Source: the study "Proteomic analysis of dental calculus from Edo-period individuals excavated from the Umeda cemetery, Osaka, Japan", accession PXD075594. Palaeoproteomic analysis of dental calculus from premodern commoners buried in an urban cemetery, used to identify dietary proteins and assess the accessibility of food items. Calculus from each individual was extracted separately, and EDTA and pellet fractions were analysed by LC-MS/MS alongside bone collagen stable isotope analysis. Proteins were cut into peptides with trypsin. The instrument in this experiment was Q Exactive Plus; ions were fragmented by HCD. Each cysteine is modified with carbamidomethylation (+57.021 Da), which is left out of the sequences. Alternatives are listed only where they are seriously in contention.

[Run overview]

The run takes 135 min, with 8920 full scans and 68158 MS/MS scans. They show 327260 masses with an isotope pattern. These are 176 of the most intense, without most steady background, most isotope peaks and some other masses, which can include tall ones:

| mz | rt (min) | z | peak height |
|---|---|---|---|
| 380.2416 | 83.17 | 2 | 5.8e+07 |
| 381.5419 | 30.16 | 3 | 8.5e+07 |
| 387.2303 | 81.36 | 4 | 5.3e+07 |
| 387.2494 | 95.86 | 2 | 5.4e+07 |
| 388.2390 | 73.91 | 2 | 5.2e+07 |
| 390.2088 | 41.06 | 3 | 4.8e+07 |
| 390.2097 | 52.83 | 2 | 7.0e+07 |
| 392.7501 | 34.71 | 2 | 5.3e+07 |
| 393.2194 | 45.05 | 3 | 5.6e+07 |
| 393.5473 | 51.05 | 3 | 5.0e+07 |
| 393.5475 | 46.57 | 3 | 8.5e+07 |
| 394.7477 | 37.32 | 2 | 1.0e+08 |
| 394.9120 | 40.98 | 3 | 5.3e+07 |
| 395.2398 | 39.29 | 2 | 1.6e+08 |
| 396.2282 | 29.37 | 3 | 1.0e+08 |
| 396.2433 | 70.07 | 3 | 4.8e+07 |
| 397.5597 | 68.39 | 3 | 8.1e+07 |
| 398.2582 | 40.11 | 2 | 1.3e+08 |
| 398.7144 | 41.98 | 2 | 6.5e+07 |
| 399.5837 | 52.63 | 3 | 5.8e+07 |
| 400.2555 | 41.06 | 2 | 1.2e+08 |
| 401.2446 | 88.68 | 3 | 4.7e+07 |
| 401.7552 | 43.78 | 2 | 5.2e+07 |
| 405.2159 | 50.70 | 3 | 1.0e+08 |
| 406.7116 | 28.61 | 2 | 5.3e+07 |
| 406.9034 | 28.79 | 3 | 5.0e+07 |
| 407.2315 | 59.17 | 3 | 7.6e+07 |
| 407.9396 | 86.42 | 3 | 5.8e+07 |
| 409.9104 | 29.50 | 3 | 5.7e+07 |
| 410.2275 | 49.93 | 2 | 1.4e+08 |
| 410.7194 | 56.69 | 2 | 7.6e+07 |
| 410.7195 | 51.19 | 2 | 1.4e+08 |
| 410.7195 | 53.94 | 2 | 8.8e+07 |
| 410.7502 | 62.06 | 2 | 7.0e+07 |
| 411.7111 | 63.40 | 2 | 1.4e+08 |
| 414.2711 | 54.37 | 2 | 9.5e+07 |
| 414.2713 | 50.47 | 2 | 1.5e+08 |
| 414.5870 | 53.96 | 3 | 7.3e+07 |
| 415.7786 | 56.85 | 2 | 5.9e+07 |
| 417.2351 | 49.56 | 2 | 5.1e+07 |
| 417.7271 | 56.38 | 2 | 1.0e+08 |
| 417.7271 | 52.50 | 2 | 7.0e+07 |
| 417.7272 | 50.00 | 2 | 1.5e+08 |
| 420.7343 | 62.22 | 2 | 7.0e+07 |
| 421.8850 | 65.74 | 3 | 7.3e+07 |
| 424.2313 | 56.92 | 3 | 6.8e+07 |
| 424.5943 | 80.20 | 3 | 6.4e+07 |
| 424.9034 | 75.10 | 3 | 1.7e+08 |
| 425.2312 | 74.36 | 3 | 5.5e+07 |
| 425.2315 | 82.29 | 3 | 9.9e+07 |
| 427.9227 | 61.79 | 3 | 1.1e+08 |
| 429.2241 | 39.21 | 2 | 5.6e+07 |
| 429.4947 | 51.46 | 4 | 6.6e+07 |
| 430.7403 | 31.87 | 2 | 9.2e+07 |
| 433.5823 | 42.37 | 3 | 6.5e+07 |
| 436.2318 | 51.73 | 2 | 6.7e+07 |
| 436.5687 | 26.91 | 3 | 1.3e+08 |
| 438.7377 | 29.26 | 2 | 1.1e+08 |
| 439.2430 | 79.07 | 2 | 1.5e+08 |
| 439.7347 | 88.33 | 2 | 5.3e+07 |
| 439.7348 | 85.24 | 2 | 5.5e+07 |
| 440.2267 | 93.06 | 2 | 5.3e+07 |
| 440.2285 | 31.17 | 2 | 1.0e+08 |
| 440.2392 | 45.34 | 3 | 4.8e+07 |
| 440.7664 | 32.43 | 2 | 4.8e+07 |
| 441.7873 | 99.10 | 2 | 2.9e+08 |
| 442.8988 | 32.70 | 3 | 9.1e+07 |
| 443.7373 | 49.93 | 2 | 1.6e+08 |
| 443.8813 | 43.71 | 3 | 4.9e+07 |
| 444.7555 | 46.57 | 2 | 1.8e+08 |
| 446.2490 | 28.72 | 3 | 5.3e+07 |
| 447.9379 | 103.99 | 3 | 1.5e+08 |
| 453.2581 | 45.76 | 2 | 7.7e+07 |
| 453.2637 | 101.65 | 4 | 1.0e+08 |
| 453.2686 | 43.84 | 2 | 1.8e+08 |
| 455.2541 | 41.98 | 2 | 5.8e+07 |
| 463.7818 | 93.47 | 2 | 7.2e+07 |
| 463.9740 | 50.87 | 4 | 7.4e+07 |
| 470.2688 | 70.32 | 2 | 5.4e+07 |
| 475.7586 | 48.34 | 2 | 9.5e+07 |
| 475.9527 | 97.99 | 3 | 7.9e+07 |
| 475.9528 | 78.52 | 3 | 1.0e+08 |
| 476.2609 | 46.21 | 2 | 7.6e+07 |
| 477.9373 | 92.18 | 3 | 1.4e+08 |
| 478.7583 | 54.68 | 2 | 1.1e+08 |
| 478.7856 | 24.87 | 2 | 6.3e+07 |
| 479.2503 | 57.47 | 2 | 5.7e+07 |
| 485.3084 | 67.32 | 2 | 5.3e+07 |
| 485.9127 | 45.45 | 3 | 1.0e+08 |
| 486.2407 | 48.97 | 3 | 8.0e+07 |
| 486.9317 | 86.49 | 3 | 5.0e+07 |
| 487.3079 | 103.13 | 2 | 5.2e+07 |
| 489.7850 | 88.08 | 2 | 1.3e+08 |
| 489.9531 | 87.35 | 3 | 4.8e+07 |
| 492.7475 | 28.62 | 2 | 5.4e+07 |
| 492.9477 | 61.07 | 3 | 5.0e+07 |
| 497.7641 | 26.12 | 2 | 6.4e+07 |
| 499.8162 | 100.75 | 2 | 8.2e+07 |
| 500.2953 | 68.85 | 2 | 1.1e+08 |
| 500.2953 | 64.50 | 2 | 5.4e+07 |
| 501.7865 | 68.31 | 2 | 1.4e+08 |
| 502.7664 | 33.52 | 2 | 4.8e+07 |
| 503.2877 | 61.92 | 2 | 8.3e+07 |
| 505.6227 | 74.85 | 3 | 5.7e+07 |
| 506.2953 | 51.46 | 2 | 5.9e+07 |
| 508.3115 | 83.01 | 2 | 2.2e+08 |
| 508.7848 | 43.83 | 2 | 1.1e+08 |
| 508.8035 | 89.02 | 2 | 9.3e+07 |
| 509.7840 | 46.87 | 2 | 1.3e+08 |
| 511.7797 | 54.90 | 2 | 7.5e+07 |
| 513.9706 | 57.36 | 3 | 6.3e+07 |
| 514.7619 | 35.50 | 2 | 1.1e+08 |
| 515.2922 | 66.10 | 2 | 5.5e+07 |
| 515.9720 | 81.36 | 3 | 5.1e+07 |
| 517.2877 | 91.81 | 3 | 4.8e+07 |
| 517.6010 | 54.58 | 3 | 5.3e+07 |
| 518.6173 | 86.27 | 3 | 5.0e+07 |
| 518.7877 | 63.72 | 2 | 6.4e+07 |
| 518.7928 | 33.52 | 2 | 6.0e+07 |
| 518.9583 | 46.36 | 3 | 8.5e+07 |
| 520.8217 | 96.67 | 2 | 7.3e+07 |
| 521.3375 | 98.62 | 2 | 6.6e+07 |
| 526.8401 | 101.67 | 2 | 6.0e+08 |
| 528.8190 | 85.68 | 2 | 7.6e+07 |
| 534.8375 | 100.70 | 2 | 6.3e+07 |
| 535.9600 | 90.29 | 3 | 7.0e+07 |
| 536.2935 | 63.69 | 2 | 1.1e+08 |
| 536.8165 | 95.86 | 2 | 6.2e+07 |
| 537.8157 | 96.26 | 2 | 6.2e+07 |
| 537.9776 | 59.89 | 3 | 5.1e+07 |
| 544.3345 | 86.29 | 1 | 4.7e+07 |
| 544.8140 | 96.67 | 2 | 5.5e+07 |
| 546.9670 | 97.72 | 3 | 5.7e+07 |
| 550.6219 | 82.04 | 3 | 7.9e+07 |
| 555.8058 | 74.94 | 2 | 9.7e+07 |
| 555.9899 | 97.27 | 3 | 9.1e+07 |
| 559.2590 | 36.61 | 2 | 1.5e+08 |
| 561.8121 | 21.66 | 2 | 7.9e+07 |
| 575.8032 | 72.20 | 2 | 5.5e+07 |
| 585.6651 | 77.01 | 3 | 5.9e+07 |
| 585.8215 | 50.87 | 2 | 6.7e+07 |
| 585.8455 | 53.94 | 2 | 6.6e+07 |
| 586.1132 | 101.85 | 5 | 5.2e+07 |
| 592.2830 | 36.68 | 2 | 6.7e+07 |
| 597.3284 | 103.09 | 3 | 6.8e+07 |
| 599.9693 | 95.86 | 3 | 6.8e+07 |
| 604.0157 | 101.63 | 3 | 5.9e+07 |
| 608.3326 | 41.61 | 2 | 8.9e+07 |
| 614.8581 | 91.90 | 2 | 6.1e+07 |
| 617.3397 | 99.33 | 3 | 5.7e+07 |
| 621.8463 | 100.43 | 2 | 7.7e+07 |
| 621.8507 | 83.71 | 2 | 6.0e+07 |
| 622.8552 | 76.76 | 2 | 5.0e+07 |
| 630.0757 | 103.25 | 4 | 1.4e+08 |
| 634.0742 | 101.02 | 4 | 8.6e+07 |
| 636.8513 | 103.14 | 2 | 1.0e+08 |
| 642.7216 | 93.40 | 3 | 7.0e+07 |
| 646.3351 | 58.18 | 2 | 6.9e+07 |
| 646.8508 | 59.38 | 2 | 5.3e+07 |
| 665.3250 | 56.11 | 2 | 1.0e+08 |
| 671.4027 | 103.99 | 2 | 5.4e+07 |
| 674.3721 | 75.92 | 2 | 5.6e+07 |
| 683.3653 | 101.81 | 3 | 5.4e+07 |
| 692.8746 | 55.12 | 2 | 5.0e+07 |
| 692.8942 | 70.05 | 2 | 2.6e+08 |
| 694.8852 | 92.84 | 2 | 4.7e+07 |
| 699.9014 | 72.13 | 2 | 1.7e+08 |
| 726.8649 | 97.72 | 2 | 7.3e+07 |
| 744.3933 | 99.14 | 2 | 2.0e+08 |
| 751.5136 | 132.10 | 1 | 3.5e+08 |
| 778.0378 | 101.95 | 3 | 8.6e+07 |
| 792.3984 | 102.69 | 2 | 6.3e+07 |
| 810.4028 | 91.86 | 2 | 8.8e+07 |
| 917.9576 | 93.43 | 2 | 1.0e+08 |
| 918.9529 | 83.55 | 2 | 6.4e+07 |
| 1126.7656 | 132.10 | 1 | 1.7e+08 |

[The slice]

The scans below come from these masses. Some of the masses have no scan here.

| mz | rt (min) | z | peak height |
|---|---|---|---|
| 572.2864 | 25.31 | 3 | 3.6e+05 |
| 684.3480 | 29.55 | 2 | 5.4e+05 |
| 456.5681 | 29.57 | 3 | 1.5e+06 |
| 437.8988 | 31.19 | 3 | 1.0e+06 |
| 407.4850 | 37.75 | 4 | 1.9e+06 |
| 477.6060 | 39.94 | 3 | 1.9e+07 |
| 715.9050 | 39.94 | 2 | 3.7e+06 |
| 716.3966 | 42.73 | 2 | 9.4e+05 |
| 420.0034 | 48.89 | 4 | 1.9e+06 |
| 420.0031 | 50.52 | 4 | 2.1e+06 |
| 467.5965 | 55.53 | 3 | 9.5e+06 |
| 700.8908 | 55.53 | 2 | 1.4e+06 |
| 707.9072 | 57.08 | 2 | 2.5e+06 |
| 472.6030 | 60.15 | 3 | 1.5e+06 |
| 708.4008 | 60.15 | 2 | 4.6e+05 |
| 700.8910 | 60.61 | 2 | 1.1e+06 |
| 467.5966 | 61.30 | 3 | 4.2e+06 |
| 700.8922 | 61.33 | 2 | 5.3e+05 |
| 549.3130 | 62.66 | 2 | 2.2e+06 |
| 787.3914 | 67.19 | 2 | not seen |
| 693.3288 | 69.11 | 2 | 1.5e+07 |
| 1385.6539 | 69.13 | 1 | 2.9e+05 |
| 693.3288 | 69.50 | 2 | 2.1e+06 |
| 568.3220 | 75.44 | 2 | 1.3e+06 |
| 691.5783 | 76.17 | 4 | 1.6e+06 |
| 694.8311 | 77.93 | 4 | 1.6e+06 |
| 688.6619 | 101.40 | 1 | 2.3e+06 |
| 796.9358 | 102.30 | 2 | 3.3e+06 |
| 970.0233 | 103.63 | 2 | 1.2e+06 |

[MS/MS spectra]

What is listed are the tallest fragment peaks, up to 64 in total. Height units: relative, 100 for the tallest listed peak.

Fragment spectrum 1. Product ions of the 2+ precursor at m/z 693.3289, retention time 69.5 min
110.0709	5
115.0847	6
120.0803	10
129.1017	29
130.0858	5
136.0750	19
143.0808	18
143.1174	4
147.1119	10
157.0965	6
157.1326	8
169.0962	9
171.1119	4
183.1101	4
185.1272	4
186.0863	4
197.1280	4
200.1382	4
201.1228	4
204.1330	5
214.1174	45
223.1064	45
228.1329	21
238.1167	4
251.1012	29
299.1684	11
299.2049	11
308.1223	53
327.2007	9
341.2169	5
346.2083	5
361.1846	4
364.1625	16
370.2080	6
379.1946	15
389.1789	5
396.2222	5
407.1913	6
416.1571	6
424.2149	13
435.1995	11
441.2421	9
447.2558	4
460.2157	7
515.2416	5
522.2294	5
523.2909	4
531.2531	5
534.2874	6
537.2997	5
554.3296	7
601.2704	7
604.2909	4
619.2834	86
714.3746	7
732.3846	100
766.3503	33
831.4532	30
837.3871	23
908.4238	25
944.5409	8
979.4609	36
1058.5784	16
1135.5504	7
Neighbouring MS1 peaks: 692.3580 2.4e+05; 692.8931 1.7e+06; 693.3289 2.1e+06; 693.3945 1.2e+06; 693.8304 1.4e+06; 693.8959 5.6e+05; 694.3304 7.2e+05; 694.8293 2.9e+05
Peptide: SYGVAAAFPSACGK (confident)
Fragment assignments:
* 147.1119 = y1 +K
* 204.1330 = y2 +G
* 364.1625 = y3 +C
* 435.1995 = y4 +A
* 522.2294 = y5 +S
* 619.2834 = y6 +P
* 766.3503 = y7 +F
* 837.3871 = y8 +A
* 908.4238 = y9 +A
* 979.4609 = y10 +A
* 1135.5504 = y12 +GV
* 251.1012 = b2 +SY
* 308.1223 = b3 +G
* 407.1913 = b4 +V
* 129.1017 = y1-H2O
* 130.0858 = y1-NH3
* 601.2704 = y6-H2O
* 389.1789 = b4-H2O
* 460.2157 = b5-H2O
* 531.2531 = b6-H2O
* 223.1064 = a2
* 379.1946 = a4
* 143.1174 = VA-CO internal
* 157.0965 = GV internal
* 171.1119 = VA internal
* 228.1329 = GVA internal
* 299.1684 = GVAA internal
* 361.1846 = AAAF internal
* 416.1571 = PSAC internal
* 120.0803 = F immonium
* 136.0750 = Y immonium
Likely also present: AAALNIVPTSTGAAK/2 at m/z 692.89, with b2 143.0808, b3 214.1174, b4 327.2007, y4 346.2083, b5 441.2421, y5 447.2558, y6 534.2874, b6 554.3296, y8 732.3846, y9 831.4532, y10 944.5409, y11 1058.5784

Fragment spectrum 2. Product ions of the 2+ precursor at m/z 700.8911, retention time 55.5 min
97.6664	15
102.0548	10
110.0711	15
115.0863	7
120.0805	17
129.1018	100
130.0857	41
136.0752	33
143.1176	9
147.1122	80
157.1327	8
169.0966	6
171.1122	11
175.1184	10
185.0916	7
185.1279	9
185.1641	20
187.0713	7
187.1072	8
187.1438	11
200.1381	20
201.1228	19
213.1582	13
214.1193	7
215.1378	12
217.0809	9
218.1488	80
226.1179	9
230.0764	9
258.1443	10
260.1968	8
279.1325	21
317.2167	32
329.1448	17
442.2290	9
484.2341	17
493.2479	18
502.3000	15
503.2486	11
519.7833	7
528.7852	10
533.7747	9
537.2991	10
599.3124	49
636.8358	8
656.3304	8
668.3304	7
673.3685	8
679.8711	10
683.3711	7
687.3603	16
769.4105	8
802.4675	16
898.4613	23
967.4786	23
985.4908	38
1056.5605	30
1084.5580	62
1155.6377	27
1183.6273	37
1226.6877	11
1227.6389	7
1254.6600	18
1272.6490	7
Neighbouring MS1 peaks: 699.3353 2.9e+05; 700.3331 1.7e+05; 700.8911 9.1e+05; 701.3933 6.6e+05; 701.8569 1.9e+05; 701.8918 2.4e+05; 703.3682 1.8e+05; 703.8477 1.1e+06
Peptide: VIDRDGIESVVAK (confident)
Fragment assignments:
* 147.1122 = y1 +K
* 218.1488 = y2 +A
* 317.2167 = y3 +V
* 802.4675 = y8
* 537.2991 = y10^2 +RD
* 213.1582 = b2 +VI
* 599.3124 = b5 +DRD
* 656.3304 = b6 +G
* 769.4105 = b7 +I
* 898.4613 = b8 +E
* 985.4908 = b9 +S
* 493.2479 = b9^2
* 1084.5580 = b10 +V
* 1183.6273 = b11 +V
* 1254.6600 = b12 +A
* 129.1018 = y1-H2O
* 130.0857 = y1-NH3
* 200.1381 = y2-H2O
* 201.1228 = y2-NH3
* 1056.5605 = y10-NH3
* 528.7852 = y10-NH3^2
* 967.4786 = b9-H2O
* 533.7747 = b10-H2O^2
* 185.1641 = a2
* 1155.6377 = a11
* 143.1176 = GI-CO internal
* 169.0966 = SV-H2O internal
* 171.1122 = GI internal
* 187.1072 = SV internal
* 217.0809 = ES internal
* 102.0548 = E immonium

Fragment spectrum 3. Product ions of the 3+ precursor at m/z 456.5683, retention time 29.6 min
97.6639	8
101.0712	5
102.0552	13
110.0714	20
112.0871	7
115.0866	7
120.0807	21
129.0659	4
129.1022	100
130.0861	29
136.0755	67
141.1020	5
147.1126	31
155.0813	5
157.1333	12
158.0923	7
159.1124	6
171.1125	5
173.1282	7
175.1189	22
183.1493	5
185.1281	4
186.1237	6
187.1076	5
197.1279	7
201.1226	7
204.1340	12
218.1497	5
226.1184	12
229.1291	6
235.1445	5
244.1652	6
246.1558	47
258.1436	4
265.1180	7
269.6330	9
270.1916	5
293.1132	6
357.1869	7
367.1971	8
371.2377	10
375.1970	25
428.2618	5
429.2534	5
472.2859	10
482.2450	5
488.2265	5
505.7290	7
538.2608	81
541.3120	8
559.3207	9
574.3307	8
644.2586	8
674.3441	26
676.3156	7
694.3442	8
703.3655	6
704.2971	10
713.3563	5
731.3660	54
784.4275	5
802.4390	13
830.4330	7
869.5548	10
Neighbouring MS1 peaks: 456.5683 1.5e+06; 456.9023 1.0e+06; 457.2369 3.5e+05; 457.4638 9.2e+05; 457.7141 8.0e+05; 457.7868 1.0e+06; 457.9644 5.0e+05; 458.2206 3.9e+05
Peptide: RITTSDGVYEAR (confident)
Fragment assignments:
* 175.1189 = y1 +R
* 246.1558 = y2 +A
* 375.1970 = y3 +E
* 538.2608 = y4 +Y
* 269.6330 = y4^2
* 694.3442 = y6 +GV
* 270.1916 = b2 +RI
* 371.2377 = b3 +T
* 186.1237 = b3^2
* 472.2859 = b4 +T
* 559.3207 = b5 +S
* 674.3441 = b6 +D
* 731.3660 = b7 +G
* 830.4330 = b8 +V
* 158.0923 = y1-NH3
* 229.1291 = y2-NH3
* 357.1869 = y3-H2O
* 541.3120 = b5-H2O
* 713.3563 = b7-H2O
* 802.4390 = a8
* 265.1180 = YE-CO internal
* 293.1132 = YE internal
* 102.0552 = E immonium
* 112.0871 = R-NH3 immonium
* 136.0755 = Y immonium

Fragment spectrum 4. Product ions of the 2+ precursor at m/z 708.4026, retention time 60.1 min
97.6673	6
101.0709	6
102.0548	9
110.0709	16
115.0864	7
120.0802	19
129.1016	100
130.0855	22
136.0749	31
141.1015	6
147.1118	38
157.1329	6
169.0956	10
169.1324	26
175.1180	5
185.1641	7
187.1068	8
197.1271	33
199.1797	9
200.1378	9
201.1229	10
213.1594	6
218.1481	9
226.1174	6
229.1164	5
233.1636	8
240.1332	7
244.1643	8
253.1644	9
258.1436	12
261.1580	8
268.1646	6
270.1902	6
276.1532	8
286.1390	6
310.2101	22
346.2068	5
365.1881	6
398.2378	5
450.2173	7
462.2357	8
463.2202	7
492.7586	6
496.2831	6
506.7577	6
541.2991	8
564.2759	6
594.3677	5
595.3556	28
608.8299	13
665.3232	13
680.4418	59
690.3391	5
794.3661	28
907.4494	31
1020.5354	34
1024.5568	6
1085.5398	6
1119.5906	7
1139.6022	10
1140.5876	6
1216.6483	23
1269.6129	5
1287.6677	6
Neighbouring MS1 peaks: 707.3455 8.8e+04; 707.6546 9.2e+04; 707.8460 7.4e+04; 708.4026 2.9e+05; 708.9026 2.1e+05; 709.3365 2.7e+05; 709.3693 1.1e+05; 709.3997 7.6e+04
Peptide: KAPVLIQ[+0.9840]TSMGAAK (confident)
Fragment assignments:
* 147.1118 = y1 +K
* 218.1481 = y2 +A
* 346.2068 = y4 +GA
* 564.2759 = y6 +SM
* 665.3232 = y7 +T
* 794.3661 = y8 +Q[+0.9840]
* 907.4494 = y9 +I
* 1020.5354 = y10 +L
* 1119.5906 = y11 +V
* 1216.6483 = y12 +P
* 608.8299 = y12^2
* 200.1378 = b2 +KA
* 129.1016 = y1-H2O
* 130.0855 = y1-NH3
* 201.1229 = y2-NH3
* 268.1646 = APV internal
* 310.2101 = PVL internal

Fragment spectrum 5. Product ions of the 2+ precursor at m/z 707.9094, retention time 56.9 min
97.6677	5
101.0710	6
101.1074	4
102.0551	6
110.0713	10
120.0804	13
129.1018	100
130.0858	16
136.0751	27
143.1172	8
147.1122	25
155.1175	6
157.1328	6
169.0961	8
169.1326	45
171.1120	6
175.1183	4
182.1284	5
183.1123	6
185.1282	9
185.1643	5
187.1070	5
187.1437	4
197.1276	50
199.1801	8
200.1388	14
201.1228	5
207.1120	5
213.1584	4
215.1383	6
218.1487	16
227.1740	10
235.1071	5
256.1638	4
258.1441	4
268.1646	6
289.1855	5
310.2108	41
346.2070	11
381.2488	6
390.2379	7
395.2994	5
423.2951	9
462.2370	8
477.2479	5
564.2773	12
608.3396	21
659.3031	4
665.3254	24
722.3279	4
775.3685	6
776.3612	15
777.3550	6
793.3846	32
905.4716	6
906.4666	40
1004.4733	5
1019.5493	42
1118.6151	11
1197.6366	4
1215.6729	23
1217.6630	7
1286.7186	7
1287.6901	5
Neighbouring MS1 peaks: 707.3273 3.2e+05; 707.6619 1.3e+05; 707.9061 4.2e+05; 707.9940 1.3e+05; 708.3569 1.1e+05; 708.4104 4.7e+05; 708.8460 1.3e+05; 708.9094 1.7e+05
Compared with scan 4, the neutral mass is about 0.99 Da lighter. The peaks in common include that scan's b2, y1, y2, y4, y6 and y7. Moved by the same mass: that scan's y8 to 793.3846, y9 to 906.4666, y10 to 1019.5493, y11 to 1118.6151, y12 to 1215.6729.
Peptide: KAPVLIQTSMGAAK (confident)
Fragment assignments:
* 147.1122 = y1 +K
* 218.1487 = y2 +A
* 289.1855 = y3 +A
* 346.2070 = y4 +G
* 477.2479 = y5 +M
* 564.2773 = y6 +S
* 665.3254 = y7 +T
* 793.3846 = y8 +Q
* 906.4666 = y9 +I
* 1019.5493 = y10 +L
* 1118.6151 = y11 +V
* 1215.6729 = y12 +P
* 608.3396 = y12^2
* 1286.7186 = y13 +A
* 200.1388 = b2 +KA
* 129.1018 = y1-H2O
* 130.0858 = y1-NH3
* 201.1228 = y2-NH3
* 775.3685 = y8-H2O
* 776.3612 = y8-NH3
* 182.1284 = b2-H2O
* 183.1123 = b2-NH3
* 101.1074 = a1
* 169.0961 = AP internal
* 169.1326 = PV-CO internal
* 185.1643 = VL-CO internal
* 197.1276 = PV internal
* 199.1801 = LI-CO internal
* 213.1584 = VL internal
* 227.1740 = LI internal
* 268.1646 = APV internal
* 310.2108 = PVL internal
* 381.2488 = APVL internal
* 423.2951 = PVLI internal
* 101.0710 = Q immonium

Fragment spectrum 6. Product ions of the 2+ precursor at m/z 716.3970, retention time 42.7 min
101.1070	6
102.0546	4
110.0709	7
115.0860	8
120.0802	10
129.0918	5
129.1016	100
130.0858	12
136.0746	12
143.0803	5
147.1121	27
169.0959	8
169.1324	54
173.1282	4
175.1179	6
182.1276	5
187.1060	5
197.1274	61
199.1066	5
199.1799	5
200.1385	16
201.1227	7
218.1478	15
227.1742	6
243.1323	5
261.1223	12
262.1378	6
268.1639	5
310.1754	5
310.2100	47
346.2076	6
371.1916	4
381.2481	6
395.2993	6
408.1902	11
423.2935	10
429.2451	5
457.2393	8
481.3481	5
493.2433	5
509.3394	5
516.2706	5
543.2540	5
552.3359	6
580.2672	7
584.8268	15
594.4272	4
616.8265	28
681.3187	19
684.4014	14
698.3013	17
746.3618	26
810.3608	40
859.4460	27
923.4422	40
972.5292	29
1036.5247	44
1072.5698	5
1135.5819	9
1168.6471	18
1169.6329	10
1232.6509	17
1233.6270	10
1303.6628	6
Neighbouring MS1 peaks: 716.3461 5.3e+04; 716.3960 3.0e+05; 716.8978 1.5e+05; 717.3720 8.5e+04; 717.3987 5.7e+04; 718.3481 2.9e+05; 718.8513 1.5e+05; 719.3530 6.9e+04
Relative to scan 4, the neutral mass is about 15.99 Da heavier. The peaks in common include that scan's b2, y1, y2 and y4. Shifted by that mass: that scan's y6 to 580.2672, y7 to 681.3187, y8 to 810.3608, y9 to 923.4422, y10 to 1036.5247.
Peptide: KAPVLIQ[+0.9840]TSM[+15.9949]GAAK (confident)
Fragment assignments:
* 147.1121 = y1 +K
* 218.1478 = y2 +A
* 346.2076 = y4 +GA
* 493.2433 = y5 +M[+15.9949]
* 580.2672 = y6 +S
* 681.3187 = y7 +T
* 810.3608 = y8 +Q[+0.9840]
* 923.4422 = y9 +I
* 1036.5247 = y10 +L
* 1135.5819 = y11 +V
* 1232.6509 = y12 +P
* 616.8265 = y12^2
* 1303.6628 = y13 +A
* 200.1385 = b2 +KA
* 509.3394 = b5 +PVL
* 129.1016 = y1-H2O
* 130.0858 = y1-NH3
* 201.1227 = y2-NH3
* 429.2451 = y5-CH4SO
* 516.2706 = y6-CH4SO
* 746.3618 = y8-CH4SO
* 859.4460 = y9-CH4SO
* 972.5292 = y10-CH4SO
* 1168.6471 = y12-CH4SO
* 584.8268 = y12-CH4SO^2
* 182.1276 = b2-H2O
* 101.1070 = a1
* 481.3481 = a5
* 268.1639 = APV internal
* 310.2100 = PVL internal
* 381.2481 = APVL internal
* 423.2935 = PVLI internal
* 552.3359 = PVLIQ[+0.9840] internal

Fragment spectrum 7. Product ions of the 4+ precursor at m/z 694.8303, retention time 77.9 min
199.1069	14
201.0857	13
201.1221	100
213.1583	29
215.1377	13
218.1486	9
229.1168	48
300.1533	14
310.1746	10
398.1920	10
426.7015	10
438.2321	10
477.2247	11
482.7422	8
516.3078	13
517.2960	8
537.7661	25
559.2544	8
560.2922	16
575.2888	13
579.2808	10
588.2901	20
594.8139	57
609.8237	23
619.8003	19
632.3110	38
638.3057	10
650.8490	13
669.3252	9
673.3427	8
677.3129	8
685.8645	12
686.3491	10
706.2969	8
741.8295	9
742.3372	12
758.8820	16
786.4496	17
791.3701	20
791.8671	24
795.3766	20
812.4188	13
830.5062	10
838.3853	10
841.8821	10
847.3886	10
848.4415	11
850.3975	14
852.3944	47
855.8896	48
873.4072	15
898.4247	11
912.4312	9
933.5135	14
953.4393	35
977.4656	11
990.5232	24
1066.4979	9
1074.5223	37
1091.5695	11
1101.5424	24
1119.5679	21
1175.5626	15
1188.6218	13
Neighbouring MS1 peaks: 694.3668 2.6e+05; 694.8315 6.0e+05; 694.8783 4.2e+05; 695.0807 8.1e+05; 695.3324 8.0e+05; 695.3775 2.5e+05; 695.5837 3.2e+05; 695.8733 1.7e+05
Peptide: none found

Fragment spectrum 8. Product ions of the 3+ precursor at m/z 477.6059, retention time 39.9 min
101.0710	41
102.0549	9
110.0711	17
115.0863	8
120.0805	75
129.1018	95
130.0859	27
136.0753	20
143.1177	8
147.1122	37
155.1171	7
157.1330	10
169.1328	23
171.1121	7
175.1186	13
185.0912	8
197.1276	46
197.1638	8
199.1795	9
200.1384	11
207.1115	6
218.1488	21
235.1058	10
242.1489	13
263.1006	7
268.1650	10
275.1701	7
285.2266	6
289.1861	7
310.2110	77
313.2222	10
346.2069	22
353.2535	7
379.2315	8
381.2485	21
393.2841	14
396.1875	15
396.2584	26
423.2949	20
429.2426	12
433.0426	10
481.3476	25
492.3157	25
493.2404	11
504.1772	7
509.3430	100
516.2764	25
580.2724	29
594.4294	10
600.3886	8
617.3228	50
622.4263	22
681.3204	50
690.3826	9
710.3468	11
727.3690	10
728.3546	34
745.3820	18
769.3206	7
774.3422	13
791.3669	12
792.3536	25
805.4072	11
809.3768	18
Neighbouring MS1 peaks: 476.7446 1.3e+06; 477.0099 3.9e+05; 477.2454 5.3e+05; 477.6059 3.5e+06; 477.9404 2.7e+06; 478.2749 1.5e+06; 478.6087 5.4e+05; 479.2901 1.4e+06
Compared with scan 6, the neutral mass is about 0.98 Da lighter. Recurring here: scan 6's b2, b5, y1, y2, y4, y5, y6 and y7. Shifted by that mass: that scan's y8 to 809.3768.
Peptide: KAPVLIQTSM[+15.9949]GAAK (confident)
Fragment assignments:
* 147.1122 = y1 +K
* 218.1488 = y2 +A
* 289.1861 = y3 +A
* 346.2069 = y4 +G
* 493.2404 = y5 +M[+15.9949]
* 580.2724 = y6 +S
* 681.3204 = y7 +T
* 809.3768 = y8 +Q
* 200.1384 = b2 +KA
* 396.2584 = b4 +PV
* 509.3430 = b5 +L
* 622.4263 = b6 +I
* 129.1018 = y1-H2O
* 130.0859 = y1-NH3
* 429.2426 = y5-CH4SO
* 516.2764 = y6-CH4SO
* 617.3228 = y7-CH4SO
* 745.3820 = y8-CH4SO
* 791.3669 = y8-H2O
* 792.3536 = y8-NH3
* 396.1875 = y8-H2O^2
* 379.2315 = b4-NH3
* 492.3157 = b5-NH3
* 481.3476 = a5
* 594.4294 = a6
* 268.1650 = APV internal
* 310.2110 = PVL internal
* 381.2485 = APVL internal
* 423.2949 = PVLI internal
* 101.0710 = Q immonium

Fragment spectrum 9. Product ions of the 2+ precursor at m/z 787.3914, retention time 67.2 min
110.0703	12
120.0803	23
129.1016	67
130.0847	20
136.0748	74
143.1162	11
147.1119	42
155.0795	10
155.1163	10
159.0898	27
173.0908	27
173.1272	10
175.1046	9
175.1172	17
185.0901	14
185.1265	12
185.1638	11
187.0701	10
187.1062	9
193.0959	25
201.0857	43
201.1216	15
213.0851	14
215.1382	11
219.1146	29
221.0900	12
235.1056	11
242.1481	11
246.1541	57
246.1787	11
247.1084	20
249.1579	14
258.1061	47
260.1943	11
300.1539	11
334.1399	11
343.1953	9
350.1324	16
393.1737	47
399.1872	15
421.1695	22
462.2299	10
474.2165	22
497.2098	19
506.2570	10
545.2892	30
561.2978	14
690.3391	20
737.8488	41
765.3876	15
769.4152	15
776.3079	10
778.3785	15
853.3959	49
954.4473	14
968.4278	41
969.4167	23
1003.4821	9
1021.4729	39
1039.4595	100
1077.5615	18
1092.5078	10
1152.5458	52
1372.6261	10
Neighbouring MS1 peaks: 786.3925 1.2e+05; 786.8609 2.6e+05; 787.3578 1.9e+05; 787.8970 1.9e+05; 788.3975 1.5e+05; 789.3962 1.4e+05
Peptide: unassigned

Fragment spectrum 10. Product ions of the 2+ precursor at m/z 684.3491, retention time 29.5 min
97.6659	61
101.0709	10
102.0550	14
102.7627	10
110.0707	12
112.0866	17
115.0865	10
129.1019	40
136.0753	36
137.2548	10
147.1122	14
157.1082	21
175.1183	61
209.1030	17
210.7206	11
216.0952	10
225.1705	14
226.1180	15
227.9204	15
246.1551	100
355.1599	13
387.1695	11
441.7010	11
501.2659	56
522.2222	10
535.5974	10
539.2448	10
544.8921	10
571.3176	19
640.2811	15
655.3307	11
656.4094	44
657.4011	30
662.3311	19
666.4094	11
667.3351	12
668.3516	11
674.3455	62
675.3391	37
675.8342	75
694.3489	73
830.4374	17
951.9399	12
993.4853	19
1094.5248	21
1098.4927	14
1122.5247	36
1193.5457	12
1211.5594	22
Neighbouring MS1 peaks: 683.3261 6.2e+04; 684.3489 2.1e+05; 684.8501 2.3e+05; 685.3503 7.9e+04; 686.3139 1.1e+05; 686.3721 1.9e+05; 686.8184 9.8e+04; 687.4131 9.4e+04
The same neutral mass as scan 3, at another charge and at about the same time. The peaks in common include that scan's b6, b8, y1, y2 and y6.
Peptide: RITTSDGVYEAR (confident)
Fragment assignments:
* 175.1183 = y1 +R
* 246.1551 = y2 +A
* 694.3489 = y6
* 1098.4927 = y10
* 674.3455 = b6
* 830.4374 = b8 +GV
* 993.4853 = b9 +Y
* 1122.5247 = b10 +E
* 157.1082 = y1-H2O
* 675.3391 = p-H2O^2
* 675.8342 = p-NH3^2
* 102.0550 = E immonium
* 112.0866 = R-NH3 immonium
* 136.0753 = Y immonium

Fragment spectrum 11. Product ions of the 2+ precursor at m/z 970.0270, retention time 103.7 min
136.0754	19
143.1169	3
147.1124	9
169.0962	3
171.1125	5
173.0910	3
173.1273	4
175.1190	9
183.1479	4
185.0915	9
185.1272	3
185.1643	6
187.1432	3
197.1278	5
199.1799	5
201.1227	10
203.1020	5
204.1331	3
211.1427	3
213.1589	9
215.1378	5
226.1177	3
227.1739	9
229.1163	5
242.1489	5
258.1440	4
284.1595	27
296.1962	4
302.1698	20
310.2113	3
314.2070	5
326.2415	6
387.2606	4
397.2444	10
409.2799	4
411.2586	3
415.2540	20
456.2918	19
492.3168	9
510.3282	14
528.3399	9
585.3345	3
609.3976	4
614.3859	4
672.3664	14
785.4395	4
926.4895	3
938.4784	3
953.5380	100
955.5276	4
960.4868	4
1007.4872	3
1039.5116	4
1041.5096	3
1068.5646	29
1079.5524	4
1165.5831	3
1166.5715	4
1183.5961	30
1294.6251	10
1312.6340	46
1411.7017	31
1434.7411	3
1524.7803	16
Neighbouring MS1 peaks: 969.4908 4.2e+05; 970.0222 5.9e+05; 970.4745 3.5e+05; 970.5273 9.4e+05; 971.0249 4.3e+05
Peptide: TTVLLVEDDPAISEPLAR (confident)
Fragment assignments:
* 175.1190 = y1 +R
* 456.2918 = y4 +PLA
* 585.3345 = y5 +E
* 672.3664 = y6 +S
* 953.5380 = y9 +PAI
* 1068.5646 = y10 +D
* 1183.5961 = y11 +D
* 1312.6340 = y12 +E
* 1411.7017 = y13 +V
* 1524.7803 = y14 +L
* 203.1020 = b2 +TT
* 302.1698 = b3 +V
* 415.2540 = b4 +L
* 528.3399 = b5 +L
* 1165.5831 = y11-H2O
* 1166.5715 = y11-NH3
* 1294.6251 = y12-H2O
* 185.0915 = b2-H2O
* 284.1595 = b3-H2O
* 397.2444 = b4-H2O
* 510.3282 = b5-H2O
* 609.3976 = b6-H2O
* 387.2606 = a4
* 169.0962 = PA internal
* 173.1273 = TV-CO internal
* 183.1479 = PL-CO internal
* 185.1272 = AI internal
* 185.1643 = VL-CO internal
* 199.1799 = LL-CO internal
* 201.1227 = TV internal
* 211.1427 = PL internal
* 213.1589 = VL internal
* 227.1739 = LL internal
* 229.1163 = VE internal
* 296.1962 = TVL-H2O internal
* 314.2070 = TVL internal
* 326.2415 = VLL internal

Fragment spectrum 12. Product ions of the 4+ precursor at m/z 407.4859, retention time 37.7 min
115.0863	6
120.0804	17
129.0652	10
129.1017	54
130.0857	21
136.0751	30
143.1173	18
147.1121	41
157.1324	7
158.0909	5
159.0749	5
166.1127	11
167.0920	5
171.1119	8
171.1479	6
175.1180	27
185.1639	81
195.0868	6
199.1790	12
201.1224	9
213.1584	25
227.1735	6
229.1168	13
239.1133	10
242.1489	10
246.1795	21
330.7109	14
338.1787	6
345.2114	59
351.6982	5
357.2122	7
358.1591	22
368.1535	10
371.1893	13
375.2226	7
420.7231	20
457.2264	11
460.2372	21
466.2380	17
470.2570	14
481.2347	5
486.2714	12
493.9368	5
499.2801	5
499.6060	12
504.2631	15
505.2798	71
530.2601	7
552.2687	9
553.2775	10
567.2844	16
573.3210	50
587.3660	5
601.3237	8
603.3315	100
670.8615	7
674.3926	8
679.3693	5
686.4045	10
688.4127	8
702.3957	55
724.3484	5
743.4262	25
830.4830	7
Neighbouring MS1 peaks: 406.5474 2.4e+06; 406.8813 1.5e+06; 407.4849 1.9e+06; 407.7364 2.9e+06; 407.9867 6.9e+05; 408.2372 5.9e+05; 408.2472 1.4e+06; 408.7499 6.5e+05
Peptide: LGVRYVVVGHSERR (confident)
Fragment assignments:
* 175.1180 = y1 +R
* 166.1127 = y2^2 +R
* 371.1893 = y6^2
* 420.7231 = y7^2 +V
* 470.2570 = y8^2 +V
* 601.3237 = y10^2 +YV
* 679.3693 = y11^2 +R
* 486.2714 = y12^3 +V
* 505.2798 = y13^3 +G
* 171.1119 = b2 +LG
* 688.4127 = b6
* 158.0909 = y1-NH3
* 530.2601 = y4-NH3
* 724.3484 = y6-NH3
* 670.8615 = y11-NH3^2
* 143.1173 = a2
* 136.0751 = Y immonium

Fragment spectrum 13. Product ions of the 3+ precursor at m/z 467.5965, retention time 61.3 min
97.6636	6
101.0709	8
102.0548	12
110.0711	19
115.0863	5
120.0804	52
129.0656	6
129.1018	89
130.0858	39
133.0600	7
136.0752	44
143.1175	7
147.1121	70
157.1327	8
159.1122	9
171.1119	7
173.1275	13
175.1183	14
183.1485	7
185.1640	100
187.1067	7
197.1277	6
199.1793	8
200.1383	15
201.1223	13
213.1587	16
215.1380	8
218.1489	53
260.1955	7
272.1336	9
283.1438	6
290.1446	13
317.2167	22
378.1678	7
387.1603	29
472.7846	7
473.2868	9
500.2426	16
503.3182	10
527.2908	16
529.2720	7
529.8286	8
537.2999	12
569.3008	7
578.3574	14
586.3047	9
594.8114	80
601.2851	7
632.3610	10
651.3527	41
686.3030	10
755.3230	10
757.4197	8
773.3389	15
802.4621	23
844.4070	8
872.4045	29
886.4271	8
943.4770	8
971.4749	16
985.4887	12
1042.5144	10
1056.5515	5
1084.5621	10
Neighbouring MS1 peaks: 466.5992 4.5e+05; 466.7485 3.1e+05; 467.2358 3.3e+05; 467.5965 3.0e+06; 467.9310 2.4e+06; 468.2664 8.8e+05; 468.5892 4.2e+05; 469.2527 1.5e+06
Same neutral mass as scan 2, at another charge, but 6 min later. The peaks in common include scan 2's b2, b9, b10, y1, y2, y3, y8 and y10^2.
Peptide: VIDRDGIESVVAK (confident)
Fragment assignments:
* 147.1121 = y1 +K
* 218.1489 = y2 +A
* 317.2167 = y3 +V
* 159.1122 = y3^2
* 503.3182 = y5 +SV
* 632.3610 = y6 +E
* 802.4621 = y8 +GI
* 537.2999 = y10^2 +RD
* 594.8114 = y11^2 +D
* 651.3527 = y12^2 +I
* 213.1587 = b2 +VI
* 985.4887 = b9
* 1084.5621 = b10 +V
* 129.1018 = y1-H2O
* 130.0858 = y1-NH3
* 200.1383 = y2-H2O
* 201.1223 = y2-NH3
* 586.3047 = y11-NH3^2
* 185.1640 = a2
* 143.1175 = GI-CO internal
* 171.1119 = GI internal
* 187.1067 = SV internal
* 272.1336 = DR internal
* 387.1603 = DRD internal
* 500.2426 = IDRD internal
* 102.0548 = E immonium

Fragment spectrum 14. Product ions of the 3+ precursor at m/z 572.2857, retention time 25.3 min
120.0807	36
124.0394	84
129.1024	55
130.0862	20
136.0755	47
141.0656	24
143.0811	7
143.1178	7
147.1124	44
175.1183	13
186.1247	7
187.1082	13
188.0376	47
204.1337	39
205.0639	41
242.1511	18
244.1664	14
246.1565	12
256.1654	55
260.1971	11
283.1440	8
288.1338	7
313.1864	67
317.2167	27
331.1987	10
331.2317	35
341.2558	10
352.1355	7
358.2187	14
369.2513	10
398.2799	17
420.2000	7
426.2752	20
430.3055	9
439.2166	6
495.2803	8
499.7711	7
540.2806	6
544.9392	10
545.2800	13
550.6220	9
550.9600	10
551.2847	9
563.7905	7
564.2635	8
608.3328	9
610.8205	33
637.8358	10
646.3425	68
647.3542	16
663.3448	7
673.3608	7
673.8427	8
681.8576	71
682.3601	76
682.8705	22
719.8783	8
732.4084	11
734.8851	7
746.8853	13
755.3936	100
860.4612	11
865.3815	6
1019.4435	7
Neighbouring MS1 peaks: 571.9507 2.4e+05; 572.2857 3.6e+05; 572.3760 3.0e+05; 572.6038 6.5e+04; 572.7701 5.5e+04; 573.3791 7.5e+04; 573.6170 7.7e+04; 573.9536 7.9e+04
Peptide: GM[+15.9949]FAAGYRVHQHRPA at M+1 (probable)
Fragment assignments:
* 187.1082 = y2 +PA
* 608.3328 = y5 +QHR
* 610.8205 = y10^2
* 646.3425 = y11^2 +A
* 681.8576 = y12^2 +A
* 755.3936 = y13^2 +F
* 205.0639 = b2 +GM[+15.9949]
* 352.1355 = b3 +F
* 637.8358 = y11-NH3^2
* 746.8853 = y13-NH3^2
* 141.0656 = b2-CH4SO
* 288.1338 = b3-CH4SO
* 550.6220 = p-CH4SO^3
* 120.0807 = F immonium
* 136.0755 = Y immonium
* 550.9600 = p-CH4SO^3 iso1
* 682.3601 = y12^2 iso1

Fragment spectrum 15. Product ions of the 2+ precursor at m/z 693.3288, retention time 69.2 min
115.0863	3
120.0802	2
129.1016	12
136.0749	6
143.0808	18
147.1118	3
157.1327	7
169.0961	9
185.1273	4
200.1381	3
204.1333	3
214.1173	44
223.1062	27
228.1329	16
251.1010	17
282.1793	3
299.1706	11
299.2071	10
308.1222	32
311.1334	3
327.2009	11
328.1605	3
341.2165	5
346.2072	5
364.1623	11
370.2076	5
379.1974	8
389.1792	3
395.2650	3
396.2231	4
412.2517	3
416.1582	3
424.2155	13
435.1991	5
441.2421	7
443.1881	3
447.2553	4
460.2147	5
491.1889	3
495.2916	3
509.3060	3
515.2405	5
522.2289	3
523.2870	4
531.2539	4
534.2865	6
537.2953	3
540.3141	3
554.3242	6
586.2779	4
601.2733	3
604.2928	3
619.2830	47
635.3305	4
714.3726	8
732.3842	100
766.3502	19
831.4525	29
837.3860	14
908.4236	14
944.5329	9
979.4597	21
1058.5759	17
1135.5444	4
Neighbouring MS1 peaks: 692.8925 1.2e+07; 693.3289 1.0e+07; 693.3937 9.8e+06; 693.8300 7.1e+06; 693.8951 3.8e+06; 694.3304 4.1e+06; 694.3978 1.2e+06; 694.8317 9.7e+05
Same precursor as scan 1 and at about the same time. Recurring here: that scan's y4, y5, y6, y7, y8, y9, y10 and y12.
Peptide: SYGVAAAFPSACGK (confident)
Fragment assignments:
* 147.1118 = y1 +K
* 204.1333 = y2 +G
* 364.1623 = y3 +C
* 435.1991 = y4 +A
* 522.2289 = y5 +S
* 619.2830 = y6 +P
* 766.3502 = y7 +F
* 837.3860 = y8 +A
* 908.4236 = y9 +A
* 979.4597 = y10 +A
* 1135.5444 = y12 +GV
* 251.1010 = b2 +SY
* 308.1222 = b3 +G
* 129.1016 = y1-H2O
* 601.2733 = y6-H2O
* 389.1792 = b4-H2O
* 460.2147 = b5-H2O
* 531.2539 = b6-H2O
* 223.1062 = a2
* 228.1329 = GVA internal
* 299.1706 = GVAA internal
* 416.1582 = PSAC internal
* 120.0802 = F immonium
* 136.0749 = Y immonium
Likely also present: AAALNIVPTSTGAAK/2 at m/z 692.89, with b2 143.0808, b3 214.1173, b4 327.2009, y4 346.2072, b5 441.2421, y5 447.2553, y6 534.2865, b6 554.3242, y7 635.3305, y8 732.3842, y9 831.4525, y10 944.5329, y11 1058.5759

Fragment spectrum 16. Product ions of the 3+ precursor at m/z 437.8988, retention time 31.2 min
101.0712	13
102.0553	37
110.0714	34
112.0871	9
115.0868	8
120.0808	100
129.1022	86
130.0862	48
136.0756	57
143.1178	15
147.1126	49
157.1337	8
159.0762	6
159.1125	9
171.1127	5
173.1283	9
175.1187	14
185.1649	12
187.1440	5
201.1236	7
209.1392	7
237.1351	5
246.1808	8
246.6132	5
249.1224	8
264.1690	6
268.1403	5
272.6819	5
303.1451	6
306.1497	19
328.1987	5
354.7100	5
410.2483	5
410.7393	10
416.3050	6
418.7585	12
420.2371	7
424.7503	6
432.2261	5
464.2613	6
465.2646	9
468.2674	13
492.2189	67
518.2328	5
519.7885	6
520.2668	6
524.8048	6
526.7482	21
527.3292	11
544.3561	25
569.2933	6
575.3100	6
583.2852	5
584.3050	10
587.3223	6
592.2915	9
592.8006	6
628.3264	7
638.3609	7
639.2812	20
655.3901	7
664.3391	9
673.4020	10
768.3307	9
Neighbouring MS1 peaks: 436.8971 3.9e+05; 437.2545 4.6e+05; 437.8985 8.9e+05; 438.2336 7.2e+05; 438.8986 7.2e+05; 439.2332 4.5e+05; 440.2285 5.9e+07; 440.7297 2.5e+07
Peptide: YRGDFEQRLK (confident)
Fragment assignments:
* 147.1126 = y1 +K
* 544.3561 = y4 +QRL
* 272.6819 = y4^2
* 673.4020 = y5 +E
* 410.7393 = y6^2 +F
* 492.2189 = b4
* 246.6132 = b4^2
* 639.2812 = b5 +F
* 768.3307 = b6 +E
* 526.7482 = b8^2 +QR
* 583.2852 = b9^2 +L
* 129.1022 = y1-H2O
* 130.0862 = y1-NH3
* 527.3292 = y4-NH3
* 264.1690 = y4-NH3^2
* 655.3901 = y5-H2O
* 328.1987 = y5-H2O^2
* 303.1451 = b2-NH3
* 518.2328 = b8-NH3^2
* 432.2261 = p-NH3^3
* 101.0712 = Q immonium
* 102.0553 = E immonium
* 112.0871 = R-NH3 immonium
* 120.0808 = F immonium
* 136.0756 = Y immonium

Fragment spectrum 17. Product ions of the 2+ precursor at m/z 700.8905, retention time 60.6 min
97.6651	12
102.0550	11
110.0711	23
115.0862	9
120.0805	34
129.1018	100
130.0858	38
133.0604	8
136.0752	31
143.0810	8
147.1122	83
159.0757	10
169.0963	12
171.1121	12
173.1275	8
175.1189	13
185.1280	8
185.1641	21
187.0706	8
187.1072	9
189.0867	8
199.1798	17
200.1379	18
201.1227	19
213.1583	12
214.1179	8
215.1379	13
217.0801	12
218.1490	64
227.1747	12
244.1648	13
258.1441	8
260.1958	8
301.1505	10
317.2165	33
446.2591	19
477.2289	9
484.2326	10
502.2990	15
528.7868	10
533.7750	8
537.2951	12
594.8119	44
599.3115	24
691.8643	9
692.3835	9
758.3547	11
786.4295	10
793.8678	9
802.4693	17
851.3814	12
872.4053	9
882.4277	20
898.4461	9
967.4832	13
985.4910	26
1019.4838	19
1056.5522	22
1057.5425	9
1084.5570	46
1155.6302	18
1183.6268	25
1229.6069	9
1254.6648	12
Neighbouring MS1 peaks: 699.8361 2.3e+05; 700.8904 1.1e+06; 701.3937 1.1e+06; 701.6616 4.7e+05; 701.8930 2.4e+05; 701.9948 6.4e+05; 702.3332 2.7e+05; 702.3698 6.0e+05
The same precursor as scan 2, but 5 min later. Shared peaks include scan 2's b10, b11, b12, y1, y2, y3, y8 and y10^2.
Peptide: VIDRDGIESVVAK (confident)
Fragment assignments:
* 147.1122 = y1 +K
* 218.1490 = y2 +A
* 317.2165 = y3 +V
* 802.4693 = y8
* 537.2951 = y10^2 +RD
* 594.8119 = y11^2 +D
* 213.1583 = b2 +VI
* 599.3115 = b5 +DRD
* 985.4910 = b9
* 1084.5570 = b10 +V
* 1183.6268 = b11 +V
* 1254.6648 = b12 +A
* 129.1018 = y1-H2O
* 130.0858 = y1-NH3
* 200.1379 = y2-H2O
* 201.1227 = y2-NH3
* 528.7868 = y10-NH3^2
* 967.4832 = b9-H2O
* 533.7750 = b10-H2O^2
* 185.1641 = a2
* 1155.6302 = a11
* 169.0963 = SV-H2O internal
* 171.1121 = GI internal
* 187.1072 = SV internal
* 189.0867 = ES-CO internal
* 217.0801 = ES internal
* 102.0550 = E immonium

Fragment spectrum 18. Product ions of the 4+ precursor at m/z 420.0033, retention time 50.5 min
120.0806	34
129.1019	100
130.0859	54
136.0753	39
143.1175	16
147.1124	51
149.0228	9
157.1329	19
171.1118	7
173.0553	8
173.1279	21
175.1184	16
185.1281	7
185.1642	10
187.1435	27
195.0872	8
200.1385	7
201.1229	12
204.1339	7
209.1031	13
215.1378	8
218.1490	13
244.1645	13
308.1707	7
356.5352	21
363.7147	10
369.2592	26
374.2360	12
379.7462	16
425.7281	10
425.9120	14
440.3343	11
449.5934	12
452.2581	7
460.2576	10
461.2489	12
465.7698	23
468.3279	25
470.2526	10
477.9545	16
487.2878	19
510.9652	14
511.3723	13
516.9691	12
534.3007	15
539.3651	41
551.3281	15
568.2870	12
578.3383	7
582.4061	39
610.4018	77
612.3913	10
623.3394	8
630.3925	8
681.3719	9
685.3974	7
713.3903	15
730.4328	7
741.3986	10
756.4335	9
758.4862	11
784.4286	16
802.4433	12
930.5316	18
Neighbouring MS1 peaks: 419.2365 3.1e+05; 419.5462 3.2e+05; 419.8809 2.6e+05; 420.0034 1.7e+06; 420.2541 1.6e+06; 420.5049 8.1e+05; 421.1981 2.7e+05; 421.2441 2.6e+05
Peptide: RVLVAAHGN[+0.9840]SLRALAK (confident)
Fragment assignments:
* 147.1124 = y1 +K
* 218.1490 = y2 +A
* 758.4862 = y7
* 379.7462 = y7^2
* 930.5316 = y9 +GN[+0.9840]
* 465.7698 = y9^2
* 534.3007 = y10^2 +H
* 356.5352 = y10^3
* 369.2592 = b3 +RVL
* 468.3279 = b4 +V
* 539.3651 = b5 +A
* 610.4018 = b6 +A
* 374.2360 = b7^2 +H
* 460.2576 = b9^2 +GN[+0.9840]
* 425.9120 = b12^3 +SLR
* 449.5934 = b13^3 +A
* 730.4328 = b14^2 +L
* 487.2878 = b14^3
* 510.9652 = b15^3 +A
* 129.1019 = y1-H2O
* 130.0859 = y1-NH3
* 200.1385 = y2-H2O
* 201.1229 = y2-NH3
* 120.0806 = b2-NH3^2
* 440.3343 = a4
* 511.3723 = a5
* 582.4061 = a6
* 143.1175 = VA-CO internal
* 157.1329 = AL-CO internal
* 171.1118 = VA internal
* 173.0553 = GN[+0.9840] internal
* 185.1281 = AL internal
* 195.0872 = HG internal
* 209.1031 = AH internal

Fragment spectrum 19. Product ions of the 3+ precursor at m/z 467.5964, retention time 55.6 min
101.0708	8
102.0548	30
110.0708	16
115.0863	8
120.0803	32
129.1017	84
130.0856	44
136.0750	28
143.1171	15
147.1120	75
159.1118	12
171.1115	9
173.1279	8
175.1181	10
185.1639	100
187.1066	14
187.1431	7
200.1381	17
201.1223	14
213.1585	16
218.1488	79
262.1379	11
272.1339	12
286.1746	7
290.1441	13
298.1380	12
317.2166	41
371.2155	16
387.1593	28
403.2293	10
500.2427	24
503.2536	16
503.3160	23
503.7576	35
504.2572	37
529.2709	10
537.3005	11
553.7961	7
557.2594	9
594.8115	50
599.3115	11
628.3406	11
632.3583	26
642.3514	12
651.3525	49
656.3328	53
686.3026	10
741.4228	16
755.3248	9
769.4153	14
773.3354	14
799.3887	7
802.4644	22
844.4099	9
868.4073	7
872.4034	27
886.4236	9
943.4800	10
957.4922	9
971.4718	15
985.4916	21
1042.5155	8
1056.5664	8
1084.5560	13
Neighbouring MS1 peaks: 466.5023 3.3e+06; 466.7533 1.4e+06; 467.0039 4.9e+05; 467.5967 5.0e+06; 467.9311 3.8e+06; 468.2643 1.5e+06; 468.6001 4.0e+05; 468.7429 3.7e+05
Same neutral mass as scan 2, in a different charge state and at about the same time. Recurring here: scan 2's b7, b9, b10, y1, y2, y3, y8 and y10^2.
Peptide: VIDRDGIESVVAK (confident)
Fragment assignments:
* 147.1120 = y1 +K
* 218.1488 = y2 +A
* 317.2166 = y3 +V
* 159.1118 = y3^2
* 503.3160 = y5 +SV
* 632.3583 = y6 +E
* 802.4644 = y8 +GI
* 537.3005 = y10^2 +RD
* 594.8115 = y11^2 +D
* 651.3525 = y12^2 +I
* 213.1585 = b2 +VI
* 599.3115 = b5 +DRD
* 656.3328 = b6 +G
* 769.4153 = b7 +I
* 985.4916 = b9 +ES
* 1084.5560 = b10 +V
* 129.1017 = y1-H2O
* 130.0856 = y1-NH3
* 200.1381 = y2-H2O
* 201.1223 = y2-NH3
* 1056.5664 = y10-NH3
* 642.3514 = y12-H2O^2
* 185.1639 = a2
* 628.3406 = a6
* 741.4228 = a7
* 957.4922 = a9
* 143.1171 = GI-CO internal
* 171.1115 = GI internal
* 187.1066 = SV internal
* 272.1339 = DR internal
* 286.1746 = SVV internal
* 387.1593 = DRD internal
* 500.2427 = IDRD internal
* 102.0548 = E immonium

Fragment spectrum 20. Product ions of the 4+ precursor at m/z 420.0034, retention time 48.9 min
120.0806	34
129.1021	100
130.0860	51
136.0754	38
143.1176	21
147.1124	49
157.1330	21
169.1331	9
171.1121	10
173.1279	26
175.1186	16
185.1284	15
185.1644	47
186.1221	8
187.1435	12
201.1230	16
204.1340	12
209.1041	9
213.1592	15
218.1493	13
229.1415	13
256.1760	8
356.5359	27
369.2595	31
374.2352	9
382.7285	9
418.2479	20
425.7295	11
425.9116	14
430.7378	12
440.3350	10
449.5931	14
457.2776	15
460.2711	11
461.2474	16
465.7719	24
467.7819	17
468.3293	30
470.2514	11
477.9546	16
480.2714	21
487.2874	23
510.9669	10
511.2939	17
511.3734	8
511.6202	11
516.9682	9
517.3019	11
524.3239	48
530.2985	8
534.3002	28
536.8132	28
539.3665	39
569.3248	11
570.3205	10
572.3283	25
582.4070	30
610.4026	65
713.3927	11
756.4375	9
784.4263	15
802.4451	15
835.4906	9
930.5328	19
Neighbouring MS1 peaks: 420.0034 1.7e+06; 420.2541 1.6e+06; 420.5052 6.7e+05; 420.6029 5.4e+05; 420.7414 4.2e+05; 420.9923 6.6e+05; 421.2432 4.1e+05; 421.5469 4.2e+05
Same precursor as scan 18, but 2 min earlier. Shared peaks include that scan's b14^3, b15^3, y1, y2, y9, y9^2, y10^2 and y10^3.
Peptide: RVLVAAHGN[+0.9840]SLRALAK (likely)
Fragment assignments:
* 147.1124 = y1 +K
* 218.1493 = y2 +A
* 930.5328 = y9
* 465.7719 = y9^2
* 534.3002 = y10^2 +H
* 356.5359 = y10^3
* 256.1760 = b2 +RV
* 369.2595 = b3 +L
* 468.3293 = b4 +V
* 539.3665 = b5 +A
* 610.4026 = b6 +A
* 374.2352 = b7^2 +H
* 425.9116 = b12^3
* 449.5931 = b13^3 +A
* 487.2874 = b14^3 +L
* 510.9669 = b15^3 +A
* 129.1021 = y1-H2O
* 130.0860 = y1-NH3
* 201.1230 = y2-NH3
* 120.0806 = b2-NH3^2
* 440.3350 = a4
* 511.3734 = a5
* 582.4070 = a6

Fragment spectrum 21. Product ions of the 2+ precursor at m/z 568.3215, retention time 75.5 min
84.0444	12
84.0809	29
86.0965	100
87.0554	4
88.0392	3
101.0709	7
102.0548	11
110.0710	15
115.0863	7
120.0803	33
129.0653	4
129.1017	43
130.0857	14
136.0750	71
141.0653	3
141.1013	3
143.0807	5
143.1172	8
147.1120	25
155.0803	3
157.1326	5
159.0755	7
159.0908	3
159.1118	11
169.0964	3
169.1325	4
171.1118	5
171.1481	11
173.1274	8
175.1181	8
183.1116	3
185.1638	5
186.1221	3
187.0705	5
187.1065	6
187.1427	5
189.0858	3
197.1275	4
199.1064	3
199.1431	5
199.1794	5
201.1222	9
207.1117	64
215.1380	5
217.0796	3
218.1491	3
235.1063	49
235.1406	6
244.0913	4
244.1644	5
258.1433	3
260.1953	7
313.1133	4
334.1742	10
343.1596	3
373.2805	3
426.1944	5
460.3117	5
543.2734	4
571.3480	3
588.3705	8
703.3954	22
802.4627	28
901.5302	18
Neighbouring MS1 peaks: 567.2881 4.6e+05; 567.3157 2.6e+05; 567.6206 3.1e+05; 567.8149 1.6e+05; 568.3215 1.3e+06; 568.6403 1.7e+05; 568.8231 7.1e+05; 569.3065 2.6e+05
Peptide: AYVVDQSLLK (confident)
Fragment assignments:
* 147.1120 = y1 +K
* 260.1953 = y2 +L
* 373.2805 = y3 +L
* 460.3117 = y4 +S
* 588.3705 = y5 +Q
* 703.3954 = y6 +D
* 802.4627 = y7 +V
* 901.5302 = y8 +V
* 235.1063 = b2 +AY
* 334.1742 = b3 +V
* 129.1017 = y1-H2O
* 130.0857 = y1-NH3
* 571.3480 = y5-NH3
* 207.1117 = a2
* 171.1481 = VV-CO internal
* 173.1274 = SL-CO internal
* 183.1116 = SL-H2O internal
* 199.1431 = VV internal
* 201.1222 = SL internal
* 244.0913 = DQ internal
* 343.1596 = VDQ internal
* 84.0444 = Q-NH3 immonium
* 84.0809 = K-NH3 immonium
* 86.0965 = L/I immonium
* 88.0392 = D immonium
* 101.0709 = Q immonium
* 136.0750 = Y immonium

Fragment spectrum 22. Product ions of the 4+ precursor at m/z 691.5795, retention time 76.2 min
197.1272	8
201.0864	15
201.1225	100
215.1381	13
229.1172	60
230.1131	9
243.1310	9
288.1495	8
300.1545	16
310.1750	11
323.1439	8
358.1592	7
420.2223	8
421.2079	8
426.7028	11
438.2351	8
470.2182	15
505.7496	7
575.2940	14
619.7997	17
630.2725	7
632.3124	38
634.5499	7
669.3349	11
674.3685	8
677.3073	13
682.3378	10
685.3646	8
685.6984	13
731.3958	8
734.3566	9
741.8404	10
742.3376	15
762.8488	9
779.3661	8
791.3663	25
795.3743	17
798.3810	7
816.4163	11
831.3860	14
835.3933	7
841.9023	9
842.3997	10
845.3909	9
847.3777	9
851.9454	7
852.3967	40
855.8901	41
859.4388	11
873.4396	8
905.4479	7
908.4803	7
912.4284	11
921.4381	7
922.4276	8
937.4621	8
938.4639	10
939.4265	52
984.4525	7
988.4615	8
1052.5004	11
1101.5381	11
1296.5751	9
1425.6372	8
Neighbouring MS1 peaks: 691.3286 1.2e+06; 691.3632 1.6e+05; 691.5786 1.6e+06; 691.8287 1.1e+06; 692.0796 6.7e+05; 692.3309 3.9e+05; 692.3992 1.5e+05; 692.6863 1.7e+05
Peptide: DLAESNKDTIHVEDELTGYGHQYK at M+1 (probable)
Fragment assignments:
* 310.1750 = y2 +YK
* 438.2351 = y3 +Q
* 575.2940 = y4 +H
* 288.1495 = y4^2
* 632.3124 = y5 +G
* 795.3743 = y6 +Y
* 852.3967 = y7 +G
* 426.7028 = y7^2
* 845.3909 = y22^3
* 229.1172 = b2 +DL
* 300.1545 = b3 +A
* 630.2725 = b6 +ESN
* 984.4525 = b18^2
* 420.2223 = y3-H2O
* 421.2079 = y3-NH3
* 201.1225 = a2
* 921.4381 = p^3
* 323.1439 = GHQ internal
* 358.1592 = DEL internal

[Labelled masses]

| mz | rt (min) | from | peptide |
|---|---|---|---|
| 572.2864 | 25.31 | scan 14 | GM[+15.9949]FAAGYRVHQHRPA at M+1 |
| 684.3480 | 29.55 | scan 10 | RITTSDGVYEAR |
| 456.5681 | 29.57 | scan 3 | RITTSDGVYEAR |
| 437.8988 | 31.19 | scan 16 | YRGDFEQRLK |
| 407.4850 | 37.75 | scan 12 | LGVRYVVVGHSERR |
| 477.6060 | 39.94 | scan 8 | KAPVLIQTSM[+15.9949]GAAK |
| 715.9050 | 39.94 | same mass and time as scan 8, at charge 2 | KAPVLIQTSM[+15.9949]GAAK |
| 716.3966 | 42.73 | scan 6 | KAPVLIQ[+0.9840]TSM[+15.9949]GAAK |
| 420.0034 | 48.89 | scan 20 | RVLVAAHGN[+0.9840]SLRALAK (uncertain) |
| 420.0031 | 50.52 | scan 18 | RVLVAAHGN[+0.9840]SLRALAK |
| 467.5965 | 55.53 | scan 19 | VIDRDGIESVVAK |
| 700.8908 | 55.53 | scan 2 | VIDRDGIESVVAK |
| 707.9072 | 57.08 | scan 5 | KAPVLIQTSMGAAK |
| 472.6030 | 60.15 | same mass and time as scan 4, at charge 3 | KAPVLIQ[+0.9840]TSMGAAK |
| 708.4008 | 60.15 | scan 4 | KAPVLIQ[+0.9840]TSMGAAK |
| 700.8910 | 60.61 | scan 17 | VIDRDGIESVVAK |
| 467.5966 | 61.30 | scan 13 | VIDRDGIESVVAK |
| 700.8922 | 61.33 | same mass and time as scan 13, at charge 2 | VIDRDGIESVVAK |
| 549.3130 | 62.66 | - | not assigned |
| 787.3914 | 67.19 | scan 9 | not assigned |
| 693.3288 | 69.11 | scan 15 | SYGVAAAFPSACGK |
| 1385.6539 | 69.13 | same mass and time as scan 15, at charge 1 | SYGVAAAFPSACGK |
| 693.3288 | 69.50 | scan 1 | SYGVAAAFPSACGK |
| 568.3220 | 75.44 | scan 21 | AYVVDQSLLK |
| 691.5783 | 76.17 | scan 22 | DLAESNKDTIHVEDELTGYGHQYK at M+1 |
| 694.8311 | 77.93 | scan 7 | not assigned |
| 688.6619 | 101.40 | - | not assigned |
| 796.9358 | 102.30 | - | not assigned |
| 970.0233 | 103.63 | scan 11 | TTVLLVEDDPAISEPLAR |